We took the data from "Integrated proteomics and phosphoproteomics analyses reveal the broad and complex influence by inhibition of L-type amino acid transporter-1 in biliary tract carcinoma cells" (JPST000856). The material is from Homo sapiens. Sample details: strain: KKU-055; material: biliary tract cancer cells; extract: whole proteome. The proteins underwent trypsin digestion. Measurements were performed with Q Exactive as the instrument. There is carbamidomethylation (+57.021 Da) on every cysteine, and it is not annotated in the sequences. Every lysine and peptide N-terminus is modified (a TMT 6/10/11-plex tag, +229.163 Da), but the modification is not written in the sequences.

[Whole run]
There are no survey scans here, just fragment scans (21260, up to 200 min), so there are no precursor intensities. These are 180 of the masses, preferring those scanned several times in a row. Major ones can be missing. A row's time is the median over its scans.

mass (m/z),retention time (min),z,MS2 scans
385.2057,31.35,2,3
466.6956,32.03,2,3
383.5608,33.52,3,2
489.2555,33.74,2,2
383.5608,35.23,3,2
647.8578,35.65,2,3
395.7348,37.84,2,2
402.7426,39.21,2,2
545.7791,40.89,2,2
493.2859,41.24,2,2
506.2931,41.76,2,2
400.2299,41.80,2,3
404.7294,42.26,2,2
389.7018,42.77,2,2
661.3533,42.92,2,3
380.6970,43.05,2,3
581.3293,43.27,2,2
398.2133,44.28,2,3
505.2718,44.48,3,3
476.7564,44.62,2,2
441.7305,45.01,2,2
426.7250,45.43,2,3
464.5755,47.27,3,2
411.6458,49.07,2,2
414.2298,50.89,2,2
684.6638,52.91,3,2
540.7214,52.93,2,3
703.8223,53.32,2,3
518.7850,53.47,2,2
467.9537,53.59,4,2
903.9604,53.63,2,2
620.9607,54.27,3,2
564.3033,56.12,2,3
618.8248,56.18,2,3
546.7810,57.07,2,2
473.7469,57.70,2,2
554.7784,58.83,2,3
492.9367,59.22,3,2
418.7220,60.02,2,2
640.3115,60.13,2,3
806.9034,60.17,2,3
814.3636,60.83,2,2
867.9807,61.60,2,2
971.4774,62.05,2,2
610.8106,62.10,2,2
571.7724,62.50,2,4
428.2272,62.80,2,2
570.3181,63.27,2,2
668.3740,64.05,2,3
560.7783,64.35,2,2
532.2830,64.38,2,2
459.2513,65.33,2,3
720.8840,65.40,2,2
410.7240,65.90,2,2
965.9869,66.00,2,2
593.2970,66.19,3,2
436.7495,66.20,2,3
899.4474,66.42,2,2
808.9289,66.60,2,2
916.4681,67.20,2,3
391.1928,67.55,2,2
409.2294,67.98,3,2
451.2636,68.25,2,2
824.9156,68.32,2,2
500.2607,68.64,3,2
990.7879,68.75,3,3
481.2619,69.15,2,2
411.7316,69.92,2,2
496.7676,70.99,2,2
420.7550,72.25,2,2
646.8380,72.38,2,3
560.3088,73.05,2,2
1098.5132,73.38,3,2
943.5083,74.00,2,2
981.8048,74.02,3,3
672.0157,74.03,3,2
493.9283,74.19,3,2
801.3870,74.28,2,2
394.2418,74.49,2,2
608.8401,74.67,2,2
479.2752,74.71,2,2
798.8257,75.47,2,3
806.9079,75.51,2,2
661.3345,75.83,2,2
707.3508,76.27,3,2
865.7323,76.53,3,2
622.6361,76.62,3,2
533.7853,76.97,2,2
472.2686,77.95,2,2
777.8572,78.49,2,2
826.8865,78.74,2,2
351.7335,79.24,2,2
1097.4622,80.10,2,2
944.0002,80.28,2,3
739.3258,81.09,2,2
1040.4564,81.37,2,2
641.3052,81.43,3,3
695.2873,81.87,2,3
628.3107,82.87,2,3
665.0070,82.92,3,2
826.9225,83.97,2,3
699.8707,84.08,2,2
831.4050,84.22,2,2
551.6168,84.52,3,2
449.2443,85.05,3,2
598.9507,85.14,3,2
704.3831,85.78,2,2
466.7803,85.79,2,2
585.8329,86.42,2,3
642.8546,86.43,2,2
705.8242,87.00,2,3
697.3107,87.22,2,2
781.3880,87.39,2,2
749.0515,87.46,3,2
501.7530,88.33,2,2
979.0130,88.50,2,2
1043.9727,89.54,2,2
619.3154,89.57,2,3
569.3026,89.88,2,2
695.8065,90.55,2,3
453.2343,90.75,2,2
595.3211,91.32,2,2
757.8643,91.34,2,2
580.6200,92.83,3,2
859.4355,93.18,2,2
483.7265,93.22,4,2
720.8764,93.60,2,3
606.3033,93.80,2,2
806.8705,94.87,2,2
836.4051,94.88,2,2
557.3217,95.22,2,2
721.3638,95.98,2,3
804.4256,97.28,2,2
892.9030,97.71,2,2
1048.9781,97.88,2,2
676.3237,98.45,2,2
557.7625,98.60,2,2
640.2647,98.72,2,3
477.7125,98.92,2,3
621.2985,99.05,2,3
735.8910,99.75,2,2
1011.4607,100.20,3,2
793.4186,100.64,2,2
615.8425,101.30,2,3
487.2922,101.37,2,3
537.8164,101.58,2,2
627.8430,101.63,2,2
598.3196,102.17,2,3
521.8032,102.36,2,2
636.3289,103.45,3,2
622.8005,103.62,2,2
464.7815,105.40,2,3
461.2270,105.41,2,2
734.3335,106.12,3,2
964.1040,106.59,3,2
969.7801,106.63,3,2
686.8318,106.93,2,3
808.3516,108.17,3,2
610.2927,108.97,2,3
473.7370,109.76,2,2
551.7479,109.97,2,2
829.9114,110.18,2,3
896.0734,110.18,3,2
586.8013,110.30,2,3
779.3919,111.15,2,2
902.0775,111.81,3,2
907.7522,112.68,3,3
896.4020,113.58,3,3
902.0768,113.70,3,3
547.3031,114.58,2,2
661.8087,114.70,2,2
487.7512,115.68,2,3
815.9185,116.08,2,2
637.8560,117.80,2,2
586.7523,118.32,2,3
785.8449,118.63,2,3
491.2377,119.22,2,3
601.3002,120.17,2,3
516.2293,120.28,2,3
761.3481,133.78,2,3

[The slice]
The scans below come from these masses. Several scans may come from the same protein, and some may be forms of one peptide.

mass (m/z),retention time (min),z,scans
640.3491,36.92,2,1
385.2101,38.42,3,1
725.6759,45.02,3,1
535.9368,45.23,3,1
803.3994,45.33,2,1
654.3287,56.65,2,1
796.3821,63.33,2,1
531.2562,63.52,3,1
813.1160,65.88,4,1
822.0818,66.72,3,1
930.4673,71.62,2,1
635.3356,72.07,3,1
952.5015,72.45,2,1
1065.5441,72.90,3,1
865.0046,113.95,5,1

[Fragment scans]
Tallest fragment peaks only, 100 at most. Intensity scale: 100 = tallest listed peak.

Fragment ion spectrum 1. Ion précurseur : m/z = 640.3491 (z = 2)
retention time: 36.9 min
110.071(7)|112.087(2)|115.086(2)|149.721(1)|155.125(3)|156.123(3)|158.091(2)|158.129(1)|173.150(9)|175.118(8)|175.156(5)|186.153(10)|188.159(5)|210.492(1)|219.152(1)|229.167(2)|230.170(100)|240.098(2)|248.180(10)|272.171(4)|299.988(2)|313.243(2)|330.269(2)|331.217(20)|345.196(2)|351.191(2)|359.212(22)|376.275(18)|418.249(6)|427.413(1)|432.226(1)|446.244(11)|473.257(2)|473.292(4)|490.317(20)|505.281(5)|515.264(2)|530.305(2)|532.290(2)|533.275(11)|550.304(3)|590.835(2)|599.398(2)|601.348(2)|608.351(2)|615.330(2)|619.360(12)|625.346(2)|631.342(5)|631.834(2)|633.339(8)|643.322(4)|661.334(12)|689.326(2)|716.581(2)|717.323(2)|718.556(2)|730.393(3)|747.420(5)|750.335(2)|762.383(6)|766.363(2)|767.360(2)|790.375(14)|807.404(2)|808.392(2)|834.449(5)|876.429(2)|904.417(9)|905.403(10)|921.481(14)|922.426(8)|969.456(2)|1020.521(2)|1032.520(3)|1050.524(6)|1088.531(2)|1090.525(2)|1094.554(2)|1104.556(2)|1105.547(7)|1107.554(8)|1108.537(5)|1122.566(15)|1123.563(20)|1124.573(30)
Fragment assignments: 376.28 = y1 +K; 490.32 = y2 +N; 619.36 = y3 +E; 747.42 = y4 +Q; 834.45 = y5 +S; 921.48 = y6 +S; 359.21 = b1 +E; 446.24 = b2 +S; 533.28 = b3 +S; 661.33 = b4 +Q; 790.38 = b5 +E; 904.42 = b6 +N; 473.29 = y2-NH3; 601.35 = y3-H2O; 730.39 = y4-NH3; 515.26 = b3-H2O; 643.32 = b4-H2O; 331.22 = a1; 418.25 = a2; 505.28 = a3; 633.34 = a4; 762.38 = a5; 876.43 = a6; 631.34 = precursor-H2O^2+; 631.83 = precursor-NH3^2+; 230.17 = cleaved tag
Suggested sequence: ESSQENK - 0.99

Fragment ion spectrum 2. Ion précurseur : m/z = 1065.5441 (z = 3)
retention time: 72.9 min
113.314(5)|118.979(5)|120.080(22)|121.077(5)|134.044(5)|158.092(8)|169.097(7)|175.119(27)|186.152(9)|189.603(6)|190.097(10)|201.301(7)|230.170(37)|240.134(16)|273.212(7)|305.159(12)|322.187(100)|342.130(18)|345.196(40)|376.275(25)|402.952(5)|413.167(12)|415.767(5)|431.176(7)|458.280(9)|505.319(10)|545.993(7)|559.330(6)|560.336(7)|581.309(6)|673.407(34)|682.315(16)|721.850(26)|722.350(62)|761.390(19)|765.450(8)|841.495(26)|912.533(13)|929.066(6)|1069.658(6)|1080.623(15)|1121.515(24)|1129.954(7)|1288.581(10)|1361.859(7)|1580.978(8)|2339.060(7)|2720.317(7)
Fragment assignments: -
Suggested sequence: not identified

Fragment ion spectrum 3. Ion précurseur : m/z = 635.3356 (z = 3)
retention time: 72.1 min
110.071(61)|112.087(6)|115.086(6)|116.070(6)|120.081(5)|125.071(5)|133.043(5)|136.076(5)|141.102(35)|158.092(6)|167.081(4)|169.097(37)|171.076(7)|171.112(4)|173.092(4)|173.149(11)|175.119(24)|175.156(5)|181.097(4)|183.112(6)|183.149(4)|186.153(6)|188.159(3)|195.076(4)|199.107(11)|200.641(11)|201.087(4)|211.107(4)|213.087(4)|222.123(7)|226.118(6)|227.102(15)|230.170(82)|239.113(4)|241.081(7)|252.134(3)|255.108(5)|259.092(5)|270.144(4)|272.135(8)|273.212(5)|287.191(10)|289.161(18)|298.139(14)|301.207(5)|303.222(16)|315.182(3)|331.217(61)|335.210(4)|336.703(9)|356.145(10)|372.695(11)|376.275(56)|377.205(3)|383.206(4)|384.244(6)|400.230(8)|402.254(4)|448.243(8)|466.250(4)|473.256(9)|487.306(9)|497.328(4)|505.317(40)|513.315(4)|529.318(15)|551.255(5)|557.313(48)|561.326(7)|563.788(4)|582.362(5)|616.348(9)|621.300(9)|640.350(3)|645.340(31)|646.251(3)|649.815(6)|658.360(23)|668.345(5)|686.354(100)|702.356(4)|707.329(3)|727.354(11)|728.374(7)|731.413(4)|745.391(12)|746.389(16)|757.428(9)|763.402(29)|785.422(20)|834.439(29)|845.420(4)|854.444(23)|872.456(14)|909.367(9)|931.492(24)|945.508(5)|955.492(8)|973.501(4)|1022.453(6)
Fragment assignments: 376.28 = y1 +K; 505.32 = y2 +E; 763.40 = y4 +EE; 834.44 = y5 +A; 931.49 = y6 +P; 466.25 = y6^2+; 331.22 = b1 +T; 557.31 = b3 +PE; 686.35 = b4 +E; 785.42 = b5 +V; 872.46 = b6 +S; 973.50 = b7 +T; 487.31 = y2-H2O; 616.35 = y3-H2O; 745.39 = y4-H2O; 668.35 = b4-H2O; 854.44 = b6-H2O; 955.49 = b7-H2O; 303.22 = a1; 529.32 = a3; 658.36 = a4; 757.43 = a5; 945.51 = a7; 141.10 = int PA-CO; 169.10 = int PA; 171.11 = int TP-CO; 173.09 = int AE-CO; 181.10 = int TP-H2O; 199.11 = int TP; 201.09 = int AE; 227.10 = int PE; 241.08 = int EE-H2O; 252.13 = int TPA-H2O; 259.09 = int EE; 270.14 = int TPA; 298.14 = int PAE; 356.15 = int PEE; 230.17 = cleaved tag
Suggested sequence: TPEEVSTPAEEEK - 0.99

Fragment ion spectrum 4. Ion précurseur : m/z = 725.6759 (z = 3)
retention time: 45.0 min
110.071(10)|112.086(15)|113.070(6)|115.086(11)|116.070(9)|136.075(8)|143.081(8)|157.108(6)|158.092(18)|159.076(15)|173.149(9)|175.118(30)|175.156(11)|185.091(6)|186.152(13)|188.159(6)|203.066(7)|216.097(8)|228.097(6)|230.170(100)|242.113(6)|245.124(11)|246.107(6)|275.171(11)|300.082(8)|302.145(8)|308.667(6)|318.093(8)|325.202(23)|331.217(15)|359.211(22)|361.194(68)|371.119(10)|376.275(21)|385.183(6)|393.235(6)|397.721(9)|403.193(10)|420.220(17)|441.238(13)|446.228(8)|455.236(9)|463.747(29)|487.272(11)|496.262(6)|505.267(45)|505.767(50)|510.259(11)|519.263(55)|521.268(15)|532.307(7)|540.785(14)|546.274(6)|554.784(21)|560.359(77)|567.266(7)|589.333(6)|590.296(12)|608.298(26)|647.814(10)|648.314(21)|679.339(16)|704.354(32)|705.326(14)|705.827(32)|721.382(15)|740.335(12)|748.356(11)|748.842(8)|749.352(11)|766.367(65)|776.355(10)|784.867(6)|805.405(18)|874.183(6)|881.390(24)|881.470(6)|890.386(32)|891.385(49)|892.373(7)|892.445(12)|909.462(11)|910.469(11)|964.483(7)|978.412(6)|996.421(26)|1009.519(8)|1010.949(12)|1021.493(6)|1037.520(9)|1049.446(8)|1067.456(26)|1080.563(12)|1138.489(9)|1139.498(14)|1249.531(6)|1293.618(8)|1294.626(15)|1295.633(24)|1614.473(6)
Fragment assignments: 175.12 = y1 +R; 420.22 = y4 +TGS; 521.27 = y5 +T; 608.30 = y6 +S; 679.34 = y7 +A; 766.37 = y8 +S; 881.39 = y9 +D; 996.42 = y10 +D; 1067.46 = y11 +A; 1138.49 = y12 +A; 393.24 = b1 +Y; 275.17 = b2^2+ +R; 721.38 = b4 +GD; 361.19 = b4^2+; 909.46 = b6 +TS; 455.24 = b6^2+; 1037.52 = b7 +Q; 519.26 = b7^2+; 554.78 = b8^2+ +A; 590.30 = b9^2+ +A; 1294.63 = b10 +D; 647.81 = b10^2+; 705.33 = b11^2+ +D; 748.84 = b12^2+ +S; 157.11 = y1-H2O; 158.09 = y1-NH3; 245.12 = y2-NH3; 302.15 = y3-NH3; 403.19 = y4-NH3; 748.36 = y8-H2O; 978.41 = y10-H2O; 1049.45 = y11-H2O; 1249.53 = y13-NH3; 532.31 = b2-NH3; 589.33 = b3-NH3; 704.35 = b4-NH3; 805.41 = b5-NH3; 446.23 = b6-H2O^2+; 510.26 = b7-H2O^2+; 546.27 = b8-NH3^2+; 740.34 = b12-NH3^2+; 881.47 = a6; 1009.52 = a7; 115.09 = int AA-CO; 143.08 = int AA; 159.08 = int SA; 203.07 = int DS; 216.10 = int SQ; 228.10 = int SAS-H2O; 246.11 = int SAS; 300.08 = int DDS-H2O; 318.09 = int DDS; 112.09 = immonium R-NH3; 136.08 = immonium Y; 230.17 = cleaved tag; 910.47 = b6 M+1; 1295.63 = b10 M+1
Suggested sequence: YRGDTSQAADDSASTTGSR - 0.99

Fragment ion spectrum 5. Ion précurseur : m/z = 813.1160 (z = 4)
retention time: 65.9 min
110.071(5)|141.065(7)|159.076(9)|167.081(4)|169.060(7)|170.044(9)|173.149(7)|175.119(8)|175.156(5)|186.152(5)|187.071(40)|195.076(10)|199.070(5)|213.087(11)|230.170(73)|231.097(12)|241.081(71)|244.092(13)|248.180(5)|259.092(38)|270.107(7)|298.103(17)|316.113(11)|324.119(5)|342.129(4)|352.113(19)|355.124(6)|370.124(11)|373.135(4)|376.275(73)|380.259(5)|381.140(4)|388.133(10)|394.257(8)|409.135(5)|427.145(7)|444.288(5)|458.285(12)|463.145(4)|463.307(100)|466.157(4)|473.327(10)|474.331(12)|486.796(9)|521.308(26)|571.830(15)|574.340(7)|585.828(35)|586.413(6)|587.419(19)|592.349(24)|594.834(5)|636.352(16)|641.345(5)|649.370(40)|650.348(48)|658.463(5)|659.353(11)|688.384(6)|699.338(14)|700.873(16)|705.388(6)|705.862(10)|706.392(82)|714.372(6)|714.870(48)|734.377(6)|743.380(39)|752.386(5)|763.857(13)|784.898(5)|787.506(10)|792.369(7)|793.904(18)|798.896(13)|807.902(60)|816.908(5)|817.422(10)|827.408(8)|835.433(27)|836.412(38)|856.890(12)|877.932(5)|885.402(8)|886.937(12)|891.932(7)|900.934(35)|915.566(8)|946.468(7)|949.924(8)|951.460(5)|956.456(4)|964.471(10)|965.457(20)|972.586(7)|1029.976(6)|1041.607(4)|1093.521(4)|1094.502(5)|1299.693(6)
Fragment assignments: 376.28 = y1 +K; 463.31 = y2 +S; 592.35 = y3 +E; 649.37 = y4 +G; 706.39 = y5 +G; 835.43 = y6 +E; 964.47 = y7 +E; 1093.52 = y8 +E; 658.46 = b2 +KA; 787.51 = b3 +E; 394.26 = b3^2+; 915.57 = b4 +Q; 458.29 = b4^2+; 972.59 = b5 +G; 486.80 = b5^2+; 699.34 = b8^2+ +S(ph)EE; 763.86 = b9^2+ +E; 792.37 = b10^2+ +G; 856.89 = b11^2+ +E; 885.40 = b12^2+ +G; 949.92 = b13^2+ +E; 574.34 = y3-H2O; 688.38 = y5-H2O; 817.42 = y6-H2O; 946.47 = y7-H2O; 1041.61 = b6-H3PO4; 521.31 = b6-H3PO4^2+; 585.83 = b7-H3PO4^2+; 1299.69 = b8-H3PO4; 650.35 = b8-H3PO4^2+; 714.87 = b9-H3PO4^2+; 743.38 = b10-H3PO4^2+; 807.90 = b11-H3PO4^2+; 836.41 = b12-H3PO4^2+; 900.93 = b13-H3PO4^2+; 965.46 = b14-H3PO4^2+; 1029.98 = b15-H3PO4^2+; 1094.50 = b16-H3PO4^2+; 159.08 = int EG-CO; 169.06 = int EG-H2O; 187.07 = int EG; 231.10 = int EE-CO; 241.08 = int EE-H2O; 244.09 = int GEG; 259.09 = int EE; 298.10 = int EEG-H2O; 316.11 = int EEG; 370.12 = int EEE-H2O; 373.14 = int EGEG; 388.13 = int EEE; 230.17 = cleaved tag
Suggested sequence: KAEQGS(ph)EEEGEGEEEEEEGGESK - 0.99

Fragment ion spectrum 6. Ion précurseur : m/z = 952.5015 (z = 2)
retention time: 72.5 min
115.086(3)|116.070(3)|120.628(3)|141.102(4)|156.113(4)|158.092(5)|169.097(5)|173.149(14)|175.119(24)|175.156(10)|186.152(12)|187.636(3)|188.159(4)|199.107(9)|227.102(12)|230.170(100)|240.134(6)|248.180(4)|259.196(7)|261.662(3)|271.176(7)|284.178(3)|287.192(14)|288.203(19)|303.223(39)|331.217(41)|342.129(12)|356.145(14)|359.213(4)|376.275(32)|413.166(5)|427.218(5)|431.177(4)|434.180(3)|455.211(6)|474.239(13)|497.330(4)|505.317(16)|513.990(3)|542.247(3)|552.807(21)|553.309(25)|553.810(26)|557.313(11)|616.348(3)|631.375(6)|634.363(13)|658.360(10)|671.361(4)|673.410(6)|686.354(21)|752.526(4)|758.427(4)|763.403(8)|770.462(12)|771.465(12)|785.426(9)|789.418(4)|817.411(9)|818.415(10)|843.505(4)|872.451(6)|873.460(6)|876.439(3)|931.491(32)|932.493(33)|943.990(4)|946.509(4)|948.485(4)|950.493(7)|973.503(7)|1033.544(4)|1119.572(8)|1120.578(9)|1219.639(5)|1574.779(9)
The same neutral mass as scan 3, at another charge and at about the same time. The peaks in common include that scan's b4, b5, b6, b7, y1, y2, y4 and y6.
Fragment assignments: 376.28 = y1 +K; 505.32 = y2 +E; 634.36 = y3 +E; 763.40 = y4 +E; 931.49 = y6 +PA; 1119.57 = y8 +ST; 331.22 = b1 +T; 557.31 = b3 +PE; 686.35 = b4 +E; 785.43 = b5 +V; 872.45 = b6 +S; 973.50 = b7 +T; 616.35 = y3-H2O; 817.41 = y5-NH3; 303.22 = a1; 658.36 = a4; 943.99 = precursor-NH3^2+; 356.15 = int PEE; 455.21 = int PEEV; 542.25 = int PEEVS; 230.17 = cleaved tag; 873.46 = b6 M+1; 932.49 = y6 M+1; 1120.58 = y8 M+1
Suggested sequence: TPEEVSTPAEEEK - 0.99

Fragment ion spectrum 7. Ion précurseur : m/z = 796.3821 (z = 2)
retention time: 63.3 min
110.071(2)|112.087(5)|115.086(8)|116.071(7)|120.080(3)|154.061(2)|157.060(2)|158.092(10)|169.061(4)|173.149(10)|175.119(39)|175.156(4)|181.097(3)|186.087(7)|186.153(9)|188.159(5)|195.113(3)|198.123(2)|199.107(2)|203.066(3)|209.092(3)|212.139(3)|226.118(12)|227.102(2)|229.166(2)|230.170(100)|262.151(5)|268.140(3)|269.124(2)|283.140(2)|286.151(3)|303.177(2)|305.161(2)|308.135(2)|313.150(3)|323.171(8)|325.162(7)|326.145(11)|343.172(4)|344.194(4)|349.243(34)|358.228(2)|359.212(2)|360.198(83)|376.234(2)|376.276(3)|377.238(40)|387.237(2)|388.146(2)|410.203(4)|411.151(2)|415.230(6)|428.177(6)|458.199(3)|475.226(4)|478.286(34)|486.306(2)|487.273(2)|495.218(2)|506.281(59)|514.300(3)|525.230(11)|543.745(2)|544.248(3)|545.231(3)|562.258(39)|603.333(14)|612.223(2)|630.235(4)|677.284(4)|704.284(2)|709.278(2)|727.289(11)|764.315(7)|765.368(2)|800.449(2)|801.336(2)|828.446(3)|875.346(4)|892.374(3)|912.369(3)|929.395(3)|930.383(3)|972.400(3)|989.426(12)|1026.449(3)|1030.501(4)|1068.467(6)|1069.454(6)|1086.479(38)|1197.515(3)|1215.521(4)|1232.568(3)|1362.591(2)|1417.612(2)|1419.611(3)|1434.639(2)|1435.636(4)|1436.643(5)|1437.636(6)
Fragment assignments: 175.12 = y1 +R; 303.18 = y2 +Q; 360.20 = y3 +G; 475.23 = y4 +D; 562.26 = y5 +S; 677.28 = y6 +D; 764.32 = y7 +S; 892.37 = y8 +Q; 989.43 = y9 +P; 495.22 = y9^2+; 1086.48 = y10 +P; 543.75 = y10^2+; 1215.52 = y11 +E; 377.24 = b1 +F; 506.28 = b2 +E; 603.33 = b3 +P; 828.45 = b5 +PQ; 1030.50 = b7 +SD; 1232.57 = b9 +SD; 158.09 = y1-NH3; 286.15 = y2-NH3; 343.17 = y3-NH3; 458.20 = y4-NH3; 544.25 = y5-H2O; 545.23 = y5-NH3; 875.35 = y8-NH3; 972.40 = y9-NH3; 1068.47 = y10-H2O; 1069.45 = y10-NH3; 1197.52 = y11-H2O; 349.24 = a1; 478.29 = a2; 800.45 = a5; 186.09 = int GQ; 195.11 = int PP; 198.12 = int PQ-CO; 199.11 = int EP-CO; 203.07 = int SD; 209.09 = int EP-H2O; 226.12 = int PQ; 227.10 = int EP; 313.15 = int PQS; 323.17 = int PPQ; 388.15 = int SDGQ; 410.20 = int PPQS; 428.18 = int PQSD; 525.23 = int PPQSD; 630.24 = int PQSDSD; 112.09 = immonium R-NH3; 120.08 = immonium F; 230.17 = cleaved tag
Suggested sequence: FEPPQSDSDGQR - 0.99

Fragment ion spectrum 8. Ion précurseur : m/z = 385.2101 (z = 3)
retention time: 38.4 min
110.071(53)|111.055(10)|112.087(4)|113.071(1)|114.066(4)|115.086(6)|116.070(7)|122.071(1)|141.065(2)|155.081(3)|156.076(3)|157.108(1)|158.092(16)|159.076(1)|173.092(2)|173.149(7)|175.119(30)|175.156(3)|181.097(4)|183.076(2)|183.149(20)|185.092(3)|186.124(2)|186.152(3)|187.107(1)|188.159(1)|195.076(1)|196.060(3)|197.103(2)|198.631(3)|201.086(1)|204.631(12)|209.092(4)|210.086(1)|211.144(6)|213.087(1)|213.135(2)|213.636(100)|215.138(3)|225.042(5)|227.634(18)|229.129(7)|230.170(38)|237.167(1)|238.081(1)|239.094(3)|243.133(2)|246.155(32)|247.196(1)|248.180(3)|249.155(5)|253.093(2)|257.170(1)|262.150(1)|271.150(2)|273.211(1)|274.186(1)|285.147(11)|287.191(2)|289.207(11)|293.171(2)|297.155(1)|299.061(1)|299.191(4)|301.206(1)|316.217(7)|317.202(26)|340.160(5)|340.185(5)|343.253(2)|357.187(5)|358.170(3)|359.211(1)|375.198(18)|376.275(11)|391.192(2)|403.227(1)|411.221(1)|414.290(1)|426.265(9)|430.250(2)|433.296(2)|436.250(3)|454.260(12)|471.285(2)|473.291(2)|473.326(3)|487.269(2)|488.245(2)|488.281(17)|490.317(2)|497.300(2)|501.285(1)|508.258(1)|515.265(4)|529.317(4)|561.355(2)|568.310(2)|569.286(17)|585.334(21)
Fragment assignments: 175.12 = y1 +R; 246.16 = y2 +A; 375.20 = y3 +E; 488.28 = y4 +I; 585.33 = y5 +P; 293.17 = y5^2+; 317.20 = b1 +S; 454.26 = b2 +H; 227.63 = b2^2+; 569.29 = b3 +D; 285.15 = b3^2+; 157.11 = y1-H2O; 158.09 = y1-NH3; 229.13 = y2-NH3; 357.19 = y3-H2O; 358.17 = y3-NH3; 568.31 = y5-NH3; 436.25 = b2-H2O; 289.21 = a1; 426.27 = a2; 173.09 = int EA-CO; 183.08 = int EA-H2O; 183.15 = int PI-CO; 185.09 = int DP-CO; 201.09 = int EA; 211.14 = int PI; 213.09 = int DP; 215.14 = int IE-CO; 243.13 = int IE; 253.09 = int HD; 340.19 = int PIE; 411.22 = int PIEA; 110.07 = immonium H; 112.09 = immonium R-NH3; 230.17 = cleaved tag
Suggested sequence: SHDPIEAR - 0.99

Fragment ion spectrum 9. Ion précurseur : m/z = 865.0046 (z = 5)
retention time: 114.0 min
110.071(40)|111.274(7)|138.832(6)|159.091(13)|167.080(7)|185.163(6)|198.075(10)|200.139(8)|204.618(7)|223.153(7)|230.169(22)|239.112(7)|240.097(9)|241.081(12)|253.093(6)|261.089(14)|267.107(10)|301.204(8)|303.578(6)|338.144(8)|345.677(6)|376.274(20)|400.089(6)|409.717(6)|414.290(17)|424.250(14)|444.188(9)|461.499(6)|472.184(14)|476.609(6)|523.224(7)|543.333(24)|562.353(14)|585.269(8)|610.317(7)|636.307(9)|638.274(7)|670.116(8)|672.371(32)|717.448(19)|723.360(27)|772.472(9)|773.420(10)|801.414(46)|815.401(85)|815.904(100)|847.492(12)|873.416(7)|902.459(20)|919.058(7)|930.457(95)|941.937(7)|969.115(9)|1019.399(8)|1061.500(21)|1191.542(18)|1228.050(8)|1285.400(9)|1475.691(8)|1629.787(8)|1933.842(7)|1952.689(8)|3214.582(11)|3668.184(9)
Fragment assignments: 376.27 = y1 +K; 562.35 = y2 +W; 847.49 = y4 +RE; 424.25 = y4^2+; 610.32 = y7^2+ +EQD; 723.36 = y9^2+ +PE; 1629.79 = y11 +PS; 815.40 = y11^2+; 1191.54 = y17^2+; 301.20 = b1 +A; 414.29 = b2 +L; 543.33 = b3 +E; 672.37 = b4 +E; 801.41 = b5 +E; 930.46 = b6 +E; 1061.50 = b7 +M; 773.42 = a5; 902.46 = a6; 239.11 = int EH-CO; 253.09 = int HD; 261.09 = int EM; 267.11 = int EH; 338.14 = int AEH; 110.07 = immonium H; 159.09 = immonium W; 230.17 = cleaved tag; 815.90 = y11^2+ M+1
Suggested sequence: ALEEEEMEQVGQAEHLEEEHDPSPEEQDREWK - 0.90

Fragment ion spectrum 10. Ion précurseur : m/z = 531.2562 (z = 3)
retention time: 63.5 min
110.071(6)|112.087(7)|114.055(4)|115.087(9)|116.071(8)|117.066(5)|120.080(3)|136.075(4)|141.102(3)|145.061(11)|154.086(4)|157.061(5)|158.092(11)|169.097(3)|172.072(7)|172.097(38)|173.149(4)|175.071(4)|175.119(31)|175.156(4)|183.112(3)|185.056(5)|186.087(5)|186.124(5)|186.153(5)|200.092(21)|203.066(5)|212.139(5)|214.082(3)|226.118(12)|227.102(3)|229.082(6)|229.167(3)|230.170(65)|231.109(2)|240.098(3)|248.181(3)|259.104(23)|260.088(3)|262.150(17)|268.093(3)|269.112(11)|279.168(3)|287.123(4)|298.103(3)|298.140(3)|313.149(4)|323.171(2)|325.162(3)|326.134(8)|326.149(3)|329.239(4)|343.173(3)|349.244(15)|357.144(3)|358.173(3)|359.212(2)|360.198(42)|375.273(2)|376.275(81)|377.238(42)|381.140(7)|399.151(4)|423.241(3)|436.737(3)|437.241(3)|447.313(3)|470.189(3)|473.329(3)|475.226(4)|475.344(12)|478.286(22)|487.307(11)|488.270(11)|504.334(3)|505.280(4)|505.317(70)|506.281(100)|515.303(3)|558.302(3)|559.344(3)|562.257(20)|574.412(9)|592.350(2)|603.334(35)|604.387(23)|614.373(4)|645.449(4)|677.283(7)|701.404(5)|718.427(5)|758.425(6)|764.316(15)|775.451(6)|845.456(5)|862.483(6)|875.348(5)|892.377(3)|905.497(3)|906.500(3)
Same neutral mass as scan 7, at another charge and at about the same time. Recurring here: that scan's b3, y1, y3, y4, y5, y6, y7 and y8.
Fragment assignments: 175.12 = y1 +R; 360.20 = y3 +GQ; 475.23 = y4 +D; 562.26 = y5 +S; 677.28 = y6 +D; 764.32 = y7 +S; 892.38 = y8 +Q; 377.24 = b1 +F; 506.28 = b2 +E; 603.33 = b3 +P; 158.09 = y1-NH3; 343.17 = y3-NH3; 875.35 = y8-NH3; 488.27 = b2-H2O; 349.24 = a1; 478.29 = a2; 260.09 = int SDG; 313.15 = int PQS; 323.17 = int PPQ; 112.09 = immonium R-NH3; 120.08 = immonium F; 230.17 = cleaved tag
Suggested sequence: FEPPQSDSDGQR - 0.99

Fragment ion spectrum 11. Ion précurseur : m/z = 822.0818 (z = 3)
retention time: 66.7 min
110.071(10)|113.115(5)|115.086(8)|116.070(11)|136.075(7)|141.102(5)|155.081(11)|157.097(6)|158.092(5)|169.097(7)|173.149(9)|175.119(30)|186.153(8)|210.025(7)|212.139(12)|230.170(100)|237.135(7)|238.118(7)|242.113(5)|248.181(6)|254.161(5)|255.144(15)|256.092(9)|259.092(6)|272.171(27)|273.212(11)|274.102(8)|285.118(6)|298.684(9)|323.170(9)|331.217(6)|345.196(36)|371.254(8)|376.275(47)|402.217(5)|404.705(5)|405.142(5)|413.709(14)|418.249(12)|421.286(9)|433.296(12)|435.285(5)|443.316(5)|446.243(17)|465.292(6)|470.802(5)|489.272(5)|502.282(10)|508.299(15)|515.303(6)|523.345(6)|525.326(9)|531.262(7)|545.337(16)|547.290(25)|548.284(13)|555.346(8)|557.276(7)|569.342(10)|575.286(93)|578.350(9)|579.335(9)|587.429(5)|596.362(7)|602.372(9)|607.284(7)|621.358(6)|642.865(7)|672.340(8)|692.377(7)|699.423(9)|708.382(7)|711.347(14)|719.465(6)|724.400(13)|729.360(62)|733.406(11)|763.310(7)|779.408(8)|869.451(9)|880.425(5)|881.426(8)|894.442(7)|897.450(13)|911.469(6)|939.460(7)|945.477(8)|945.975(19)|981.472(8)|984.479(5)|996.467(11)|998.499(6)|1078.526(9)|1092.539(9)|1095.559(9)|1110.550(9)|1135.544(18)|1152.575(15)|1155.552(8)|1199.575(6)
Fragment assignments: 175.12 = y1 +R; 272.17 = y2 +P; 525.33 = y4 +PR; 596.36 = y5 +A; 298.68 = y5^2+; 911.47 = y8 +GEE; 998.50 = y9 +S; 1095.56 = y10 +P; 548.28 = y10^2+; 1152.58 = y11 +G; 945.48 = y20^2+; 345.20 = b1 +D; 446.24 = b2 +T; 575.29 = b3 +E; 672.34 = b4 +P; 729.36 = b5 +G; 897.45 = b7 +PA; 984.48 = b8 +S; 1199.58 = b11 +GGT; 158.09 = y1-NH3; 254.16 = y2-H2O; 255.14 = y2-NH3; 508.30 = y4-NH3; 579.34 = y5-NH3; 708.38 = y6-NH3; 894.44 = y8-NH3; 981.47 = y9-NH3; 1078.53 = y10-NH3; 1135.54 = y11-NH3; 557.28 = b3-H2O; 711.35 = b5-H2O; 418.25 = a2; 547.29 = a3; 869.45 = a7; 141.10 = int PA-CO; 155.08 = int PG; 169.10 = int PA; 242.11 = int GPS; 256.09 = int SGE-H2O; 259.09 = int EE; 274.10 = int SGE; 323.17 = int PGPA; 230.17 = cleaved tag
Suggested sequence: DTEPGPASGGTLGPSGEEAPRPR - 0.99

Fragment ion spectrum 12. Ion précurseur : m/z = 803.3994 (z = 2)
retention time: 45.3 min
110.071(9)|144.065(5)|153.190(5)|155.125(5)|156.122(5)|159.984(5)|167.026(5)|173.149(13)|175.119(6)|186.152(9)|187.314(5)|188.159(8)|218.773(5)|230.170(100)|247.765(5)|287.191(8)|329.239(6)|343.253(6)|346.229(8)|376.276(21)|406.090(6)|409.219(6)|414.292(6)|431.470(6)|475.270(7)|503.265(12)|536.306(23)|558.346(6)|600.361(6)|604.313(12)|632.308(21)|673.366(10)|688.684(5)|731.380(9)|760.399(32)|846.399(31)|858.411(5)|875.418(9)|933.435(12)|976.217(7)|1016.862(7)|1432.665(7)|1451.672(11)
Fragment assignments: 376.28 = y1 +K; 536.31 = y2 +C; 673.37 = y3 +H; 760.40 = y4 +S; 875.42 = y5 +D; 287.19 = b1 +G; 503.27 = b3 +SE; 632.31 = b4 +E; 731.38 = b5 +V; 846.40 = b6 +D; 933.44 = b7 +S; 346.23 = a2; 475.27 = a3; 604.31 = a4; 110.07 = immonium H; 230.17 = cleaved tag
Suggested sequence: GSEEVDSHCK - 0.99

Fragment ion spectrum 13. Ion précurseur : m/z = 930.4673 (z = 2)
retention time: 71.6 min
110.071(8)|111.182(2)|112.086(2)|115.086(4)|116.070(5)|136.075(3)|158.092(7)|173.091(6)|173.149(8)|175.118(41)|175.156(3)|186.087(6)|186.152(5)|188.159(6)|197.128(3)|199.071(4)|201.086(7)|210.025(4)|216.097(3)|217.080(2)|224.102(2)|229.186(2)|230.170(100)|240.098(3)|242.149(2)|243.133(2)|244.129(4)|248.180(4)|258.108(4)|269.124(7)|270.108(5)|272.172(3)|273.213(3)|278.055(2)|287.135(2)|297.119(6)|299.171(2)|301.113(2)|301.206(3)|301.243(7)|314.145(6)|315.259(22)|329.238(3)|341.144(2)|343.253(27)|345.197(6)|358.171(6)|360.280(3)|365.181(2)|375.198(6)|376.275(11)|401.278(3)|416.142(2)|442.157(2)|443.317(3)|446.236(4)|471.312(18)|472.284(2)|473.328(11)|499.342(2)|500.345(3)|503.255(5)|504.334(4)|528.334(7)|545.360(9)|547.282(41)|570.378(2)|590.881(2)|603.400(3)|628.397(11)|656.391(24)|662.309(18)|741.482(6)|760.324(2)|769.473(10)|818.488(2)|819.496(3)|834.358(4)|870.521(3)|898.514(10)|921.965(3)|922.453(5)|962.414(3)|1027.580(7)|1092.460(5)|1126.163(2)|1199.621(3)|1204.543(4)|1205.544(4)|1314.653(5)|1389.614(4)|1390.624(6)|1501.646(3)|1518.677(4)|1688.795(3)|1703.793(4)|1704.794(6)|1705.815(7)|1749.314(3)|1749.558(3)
Fragment assignments: 175.12 = y1 +R; 375.20 = y3 +AE; 446.24 = y4 +A; 547.28 = y5 +T; 662.31 = y6 +D; 834.36 = y8 +GD; 962.41 = y9 +Q; 1204.54 = y11 +LE; 1389.61 = y13 +GQ; 343.25 = b1 +L; 471.31 = b2 +Q; 528.33 = b3 +G; 656.39 = b4 +Q; 769.47 = b5 +L; 898.51 = b6 +E; 158.09 = y1-NH3; 287.14 = y2-NH3; 358.17 = y3-NH3; 315.26 = a1; 443.32 = a2; 628.40 = a4; 741.48 = a5; 870.52 = a6; 244.13 = int TAA; 299.17 = int GQL; 301.11 = int QGD; 314.15 = int QGQ; 416.14 = int QGDD; 112.09 = immonium R-NH3; 230.17 = cleaved tag; 1205.54 = y11 M+1; 1390.62 = y13 M+1
Suggested sequence: LQGQLEQGDDTAAER - 0.99

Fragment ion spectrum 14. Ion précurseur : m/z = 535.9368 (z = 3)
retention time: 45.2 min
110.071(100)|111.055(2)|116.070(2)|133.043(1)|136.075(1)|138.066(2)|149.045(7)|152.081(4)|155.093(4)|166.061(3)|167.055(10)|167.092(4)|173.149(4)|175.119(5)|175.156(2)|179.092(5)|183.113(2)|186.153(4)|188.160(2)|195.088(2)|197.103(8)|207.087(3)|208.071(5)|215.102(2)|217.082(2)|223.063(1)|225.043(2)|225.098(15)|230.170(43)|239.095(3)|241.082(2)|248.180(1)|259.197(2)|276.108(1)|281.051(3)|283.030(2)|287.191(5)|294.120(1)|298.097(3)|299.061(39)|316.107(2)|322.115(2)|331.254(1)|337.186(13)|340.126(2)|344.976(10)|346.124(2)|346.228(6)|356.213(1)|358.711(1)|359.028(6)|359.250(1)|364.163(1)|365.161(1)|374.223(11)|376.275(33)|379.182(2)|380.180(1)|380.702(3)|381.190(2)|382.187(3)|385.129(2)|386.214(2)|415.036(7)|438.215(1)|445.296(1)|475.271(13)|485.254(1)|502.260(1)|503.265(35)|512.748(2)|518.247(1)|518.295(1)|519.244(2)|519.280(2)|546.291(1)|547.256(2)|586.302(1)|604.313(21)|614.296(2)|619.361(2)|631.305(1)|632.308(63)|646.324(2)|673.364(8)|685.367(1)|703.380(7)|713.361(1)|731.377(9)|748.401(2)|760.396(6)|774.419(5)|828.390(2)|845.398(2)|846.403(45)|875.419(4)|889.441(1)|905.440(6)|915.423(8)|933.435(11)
The same neutral mass as scan 12, in a different charge state and at about the same time. Recurring here: scan 12's b4, b5, b6, b7, y1, y3, y4 and y5.
Fragment assignments: 376.28 = y1 +K; 673.36 = y3 +HC; 337.19 = y3^2+; 760.40 = y4 +S; 380.70 = y4^2+; 875.42 = y5 +D; 438.22 = y5^2+; 287.19 = b1 +G; 374.22 = b2 +S; 503.27 = b3 +E; 632.31 = b4 +E; 731.38 = b5 +V; 846.40 = b6 +D; 933.44 = b7 +S; 359.25 = y1-NH3; 518.30 = y2-H2O; 519.28 = y2-NH3; 356.21 = b2-H2O; 485.25 = b3-H2O; 614.30 = b4-H2O; 713.36 = b5-H2O; 828.39 = b6-H2O; 915.42 = b7-H2O; 259.20 = a1; 346.23 = a2; 475.27 = a3; 604.31 = a4; 703.38 = a5; 905.44 = a7; 197.10 = int SH-CO; 207.09 = int SH-H2O; 215.10 = int VD; 217.08 = int SE; 225.10 = int SH; 298.10 = int HC; 322.12 = int DSH-H2O; 340.13 = int DSH; 346.12 = int SEE; 385.13 = int SHC; 110.07 = immonium H; 133.04 = immonium C(cam); 230.17 = cleaved tag
Suggested sequence: GSEEVDSHCK - 0.99

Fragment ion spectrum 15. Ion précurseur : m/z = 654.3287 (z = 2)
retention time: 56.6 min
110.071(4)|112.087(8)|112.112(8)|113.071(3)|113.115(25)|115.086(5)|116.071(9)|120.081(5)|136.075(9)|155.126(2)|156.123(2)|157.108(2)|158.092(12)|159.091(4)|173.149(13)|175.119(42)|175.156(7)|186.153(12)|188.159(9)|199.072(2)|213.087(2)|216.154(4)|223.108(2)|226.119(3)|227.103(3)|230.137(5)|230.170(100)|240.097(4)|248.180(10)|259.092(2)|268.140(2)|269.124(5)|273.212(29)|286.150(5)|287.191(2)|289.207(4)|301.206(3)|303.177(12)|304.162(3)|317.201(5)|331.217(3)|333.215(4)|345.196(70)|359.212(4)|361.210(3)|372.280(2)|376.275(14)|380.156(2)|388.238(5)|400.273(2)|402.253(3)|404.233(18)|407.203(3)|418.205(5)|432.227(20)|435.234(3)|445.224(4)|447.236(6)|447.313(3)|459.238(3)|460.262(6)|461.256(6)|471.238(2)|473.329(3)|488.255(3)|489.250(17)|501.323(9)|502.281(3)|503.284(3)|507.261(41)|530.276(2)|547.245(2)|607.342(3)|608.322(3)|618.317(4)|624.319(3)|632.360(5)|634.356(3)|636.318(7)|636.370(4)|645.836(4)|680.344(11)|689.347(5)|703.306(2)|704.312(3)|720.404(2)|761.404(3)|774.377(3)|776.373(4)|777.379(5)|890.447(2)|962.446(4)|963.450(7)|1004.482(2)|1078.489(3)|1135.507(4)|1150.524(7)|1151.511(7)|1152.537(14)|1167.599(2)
Fragment assignments: 175.12 = y1 +R; 304.16 = y2 +E; 418.21 = y3 +N; 547.25 = y4 +E; 317.20 = b1 +S; 388.24 = b2 +A; 501.32 = b3 +I; 632.36 = b4 +M; 761.40 = b5 +E; 890.45 = b6 +E; 1004.48 = b7 +N; 157.11 = y1-H2O; 158.09 = y1-NH3; 286.15 = y2-H2O; 289.21 = a1; 473.33 = a3; 112.09 = immonium R-NH3; 230.17 = cleaved tag
Suggested sequence: SAIMEENER - 0.90

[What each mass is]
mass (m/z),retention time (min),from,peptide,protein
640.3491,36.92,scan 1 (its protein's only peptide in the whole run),ESSQENK,TVP23B (or a close relative) (rests on one peptide)
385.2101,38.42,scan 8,SHDPIEAR,ANK2
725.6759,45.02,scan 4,YRGDTSQAADDSASTTGSR,ZBTB1
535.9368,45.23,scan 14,GSEEVDSHCK,LAS1L
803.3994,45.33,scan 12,GSEEVDSHCK,LAS1L
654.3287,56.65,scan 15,SAIMEENER,ZBTB1
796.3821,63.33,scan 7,FEPPQSDSDGQR,U2SURP
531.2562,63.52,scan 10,FEPPQSDSDGQR,U2SURP
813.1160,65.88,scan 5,KAEQGS(ph)EEEGEGEEEEEEGGESK,ABCF1
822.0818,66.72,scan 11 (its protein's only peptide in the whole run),DTEPGPASGGTLGPSGEEAPRPR,MTSS2 (rests on one peptide)
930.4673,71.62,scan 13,LQGQLEQGDDTAAER,ABCF1
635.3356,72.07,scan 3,TPEEVSTPAEEEK,ANK2
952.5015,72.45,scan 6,TPEEVSTPAEEEK,ANK2
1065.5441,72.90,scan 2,not assigned,-
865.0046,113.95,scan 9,ALEEEEMEQVGQAEHLEEEHDPSPEEQDREWK,GOLIM4

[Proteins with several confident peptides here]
- Scans 3, 6 and 8: 2 peptides of Ankyrin-2 (ANK2, Q01484). These scans cover residues 1336-1343 and 3797-3809 of its 3957 residues.
- Scans 4 and 15: 2 peptides of Zinc finger and BTB domain-containing protein 1 (ZBTB1, Q9Y2K1). These scans cover residues 284-302 and 564-572 of its 713 residues.
- Scans 5 and 13: 2 peptides of ATP-binding cassette sub-family F member 1 (ABCF1, Q8NE71). These scans cover residues 223-245 and 397-411 of its 845 residues.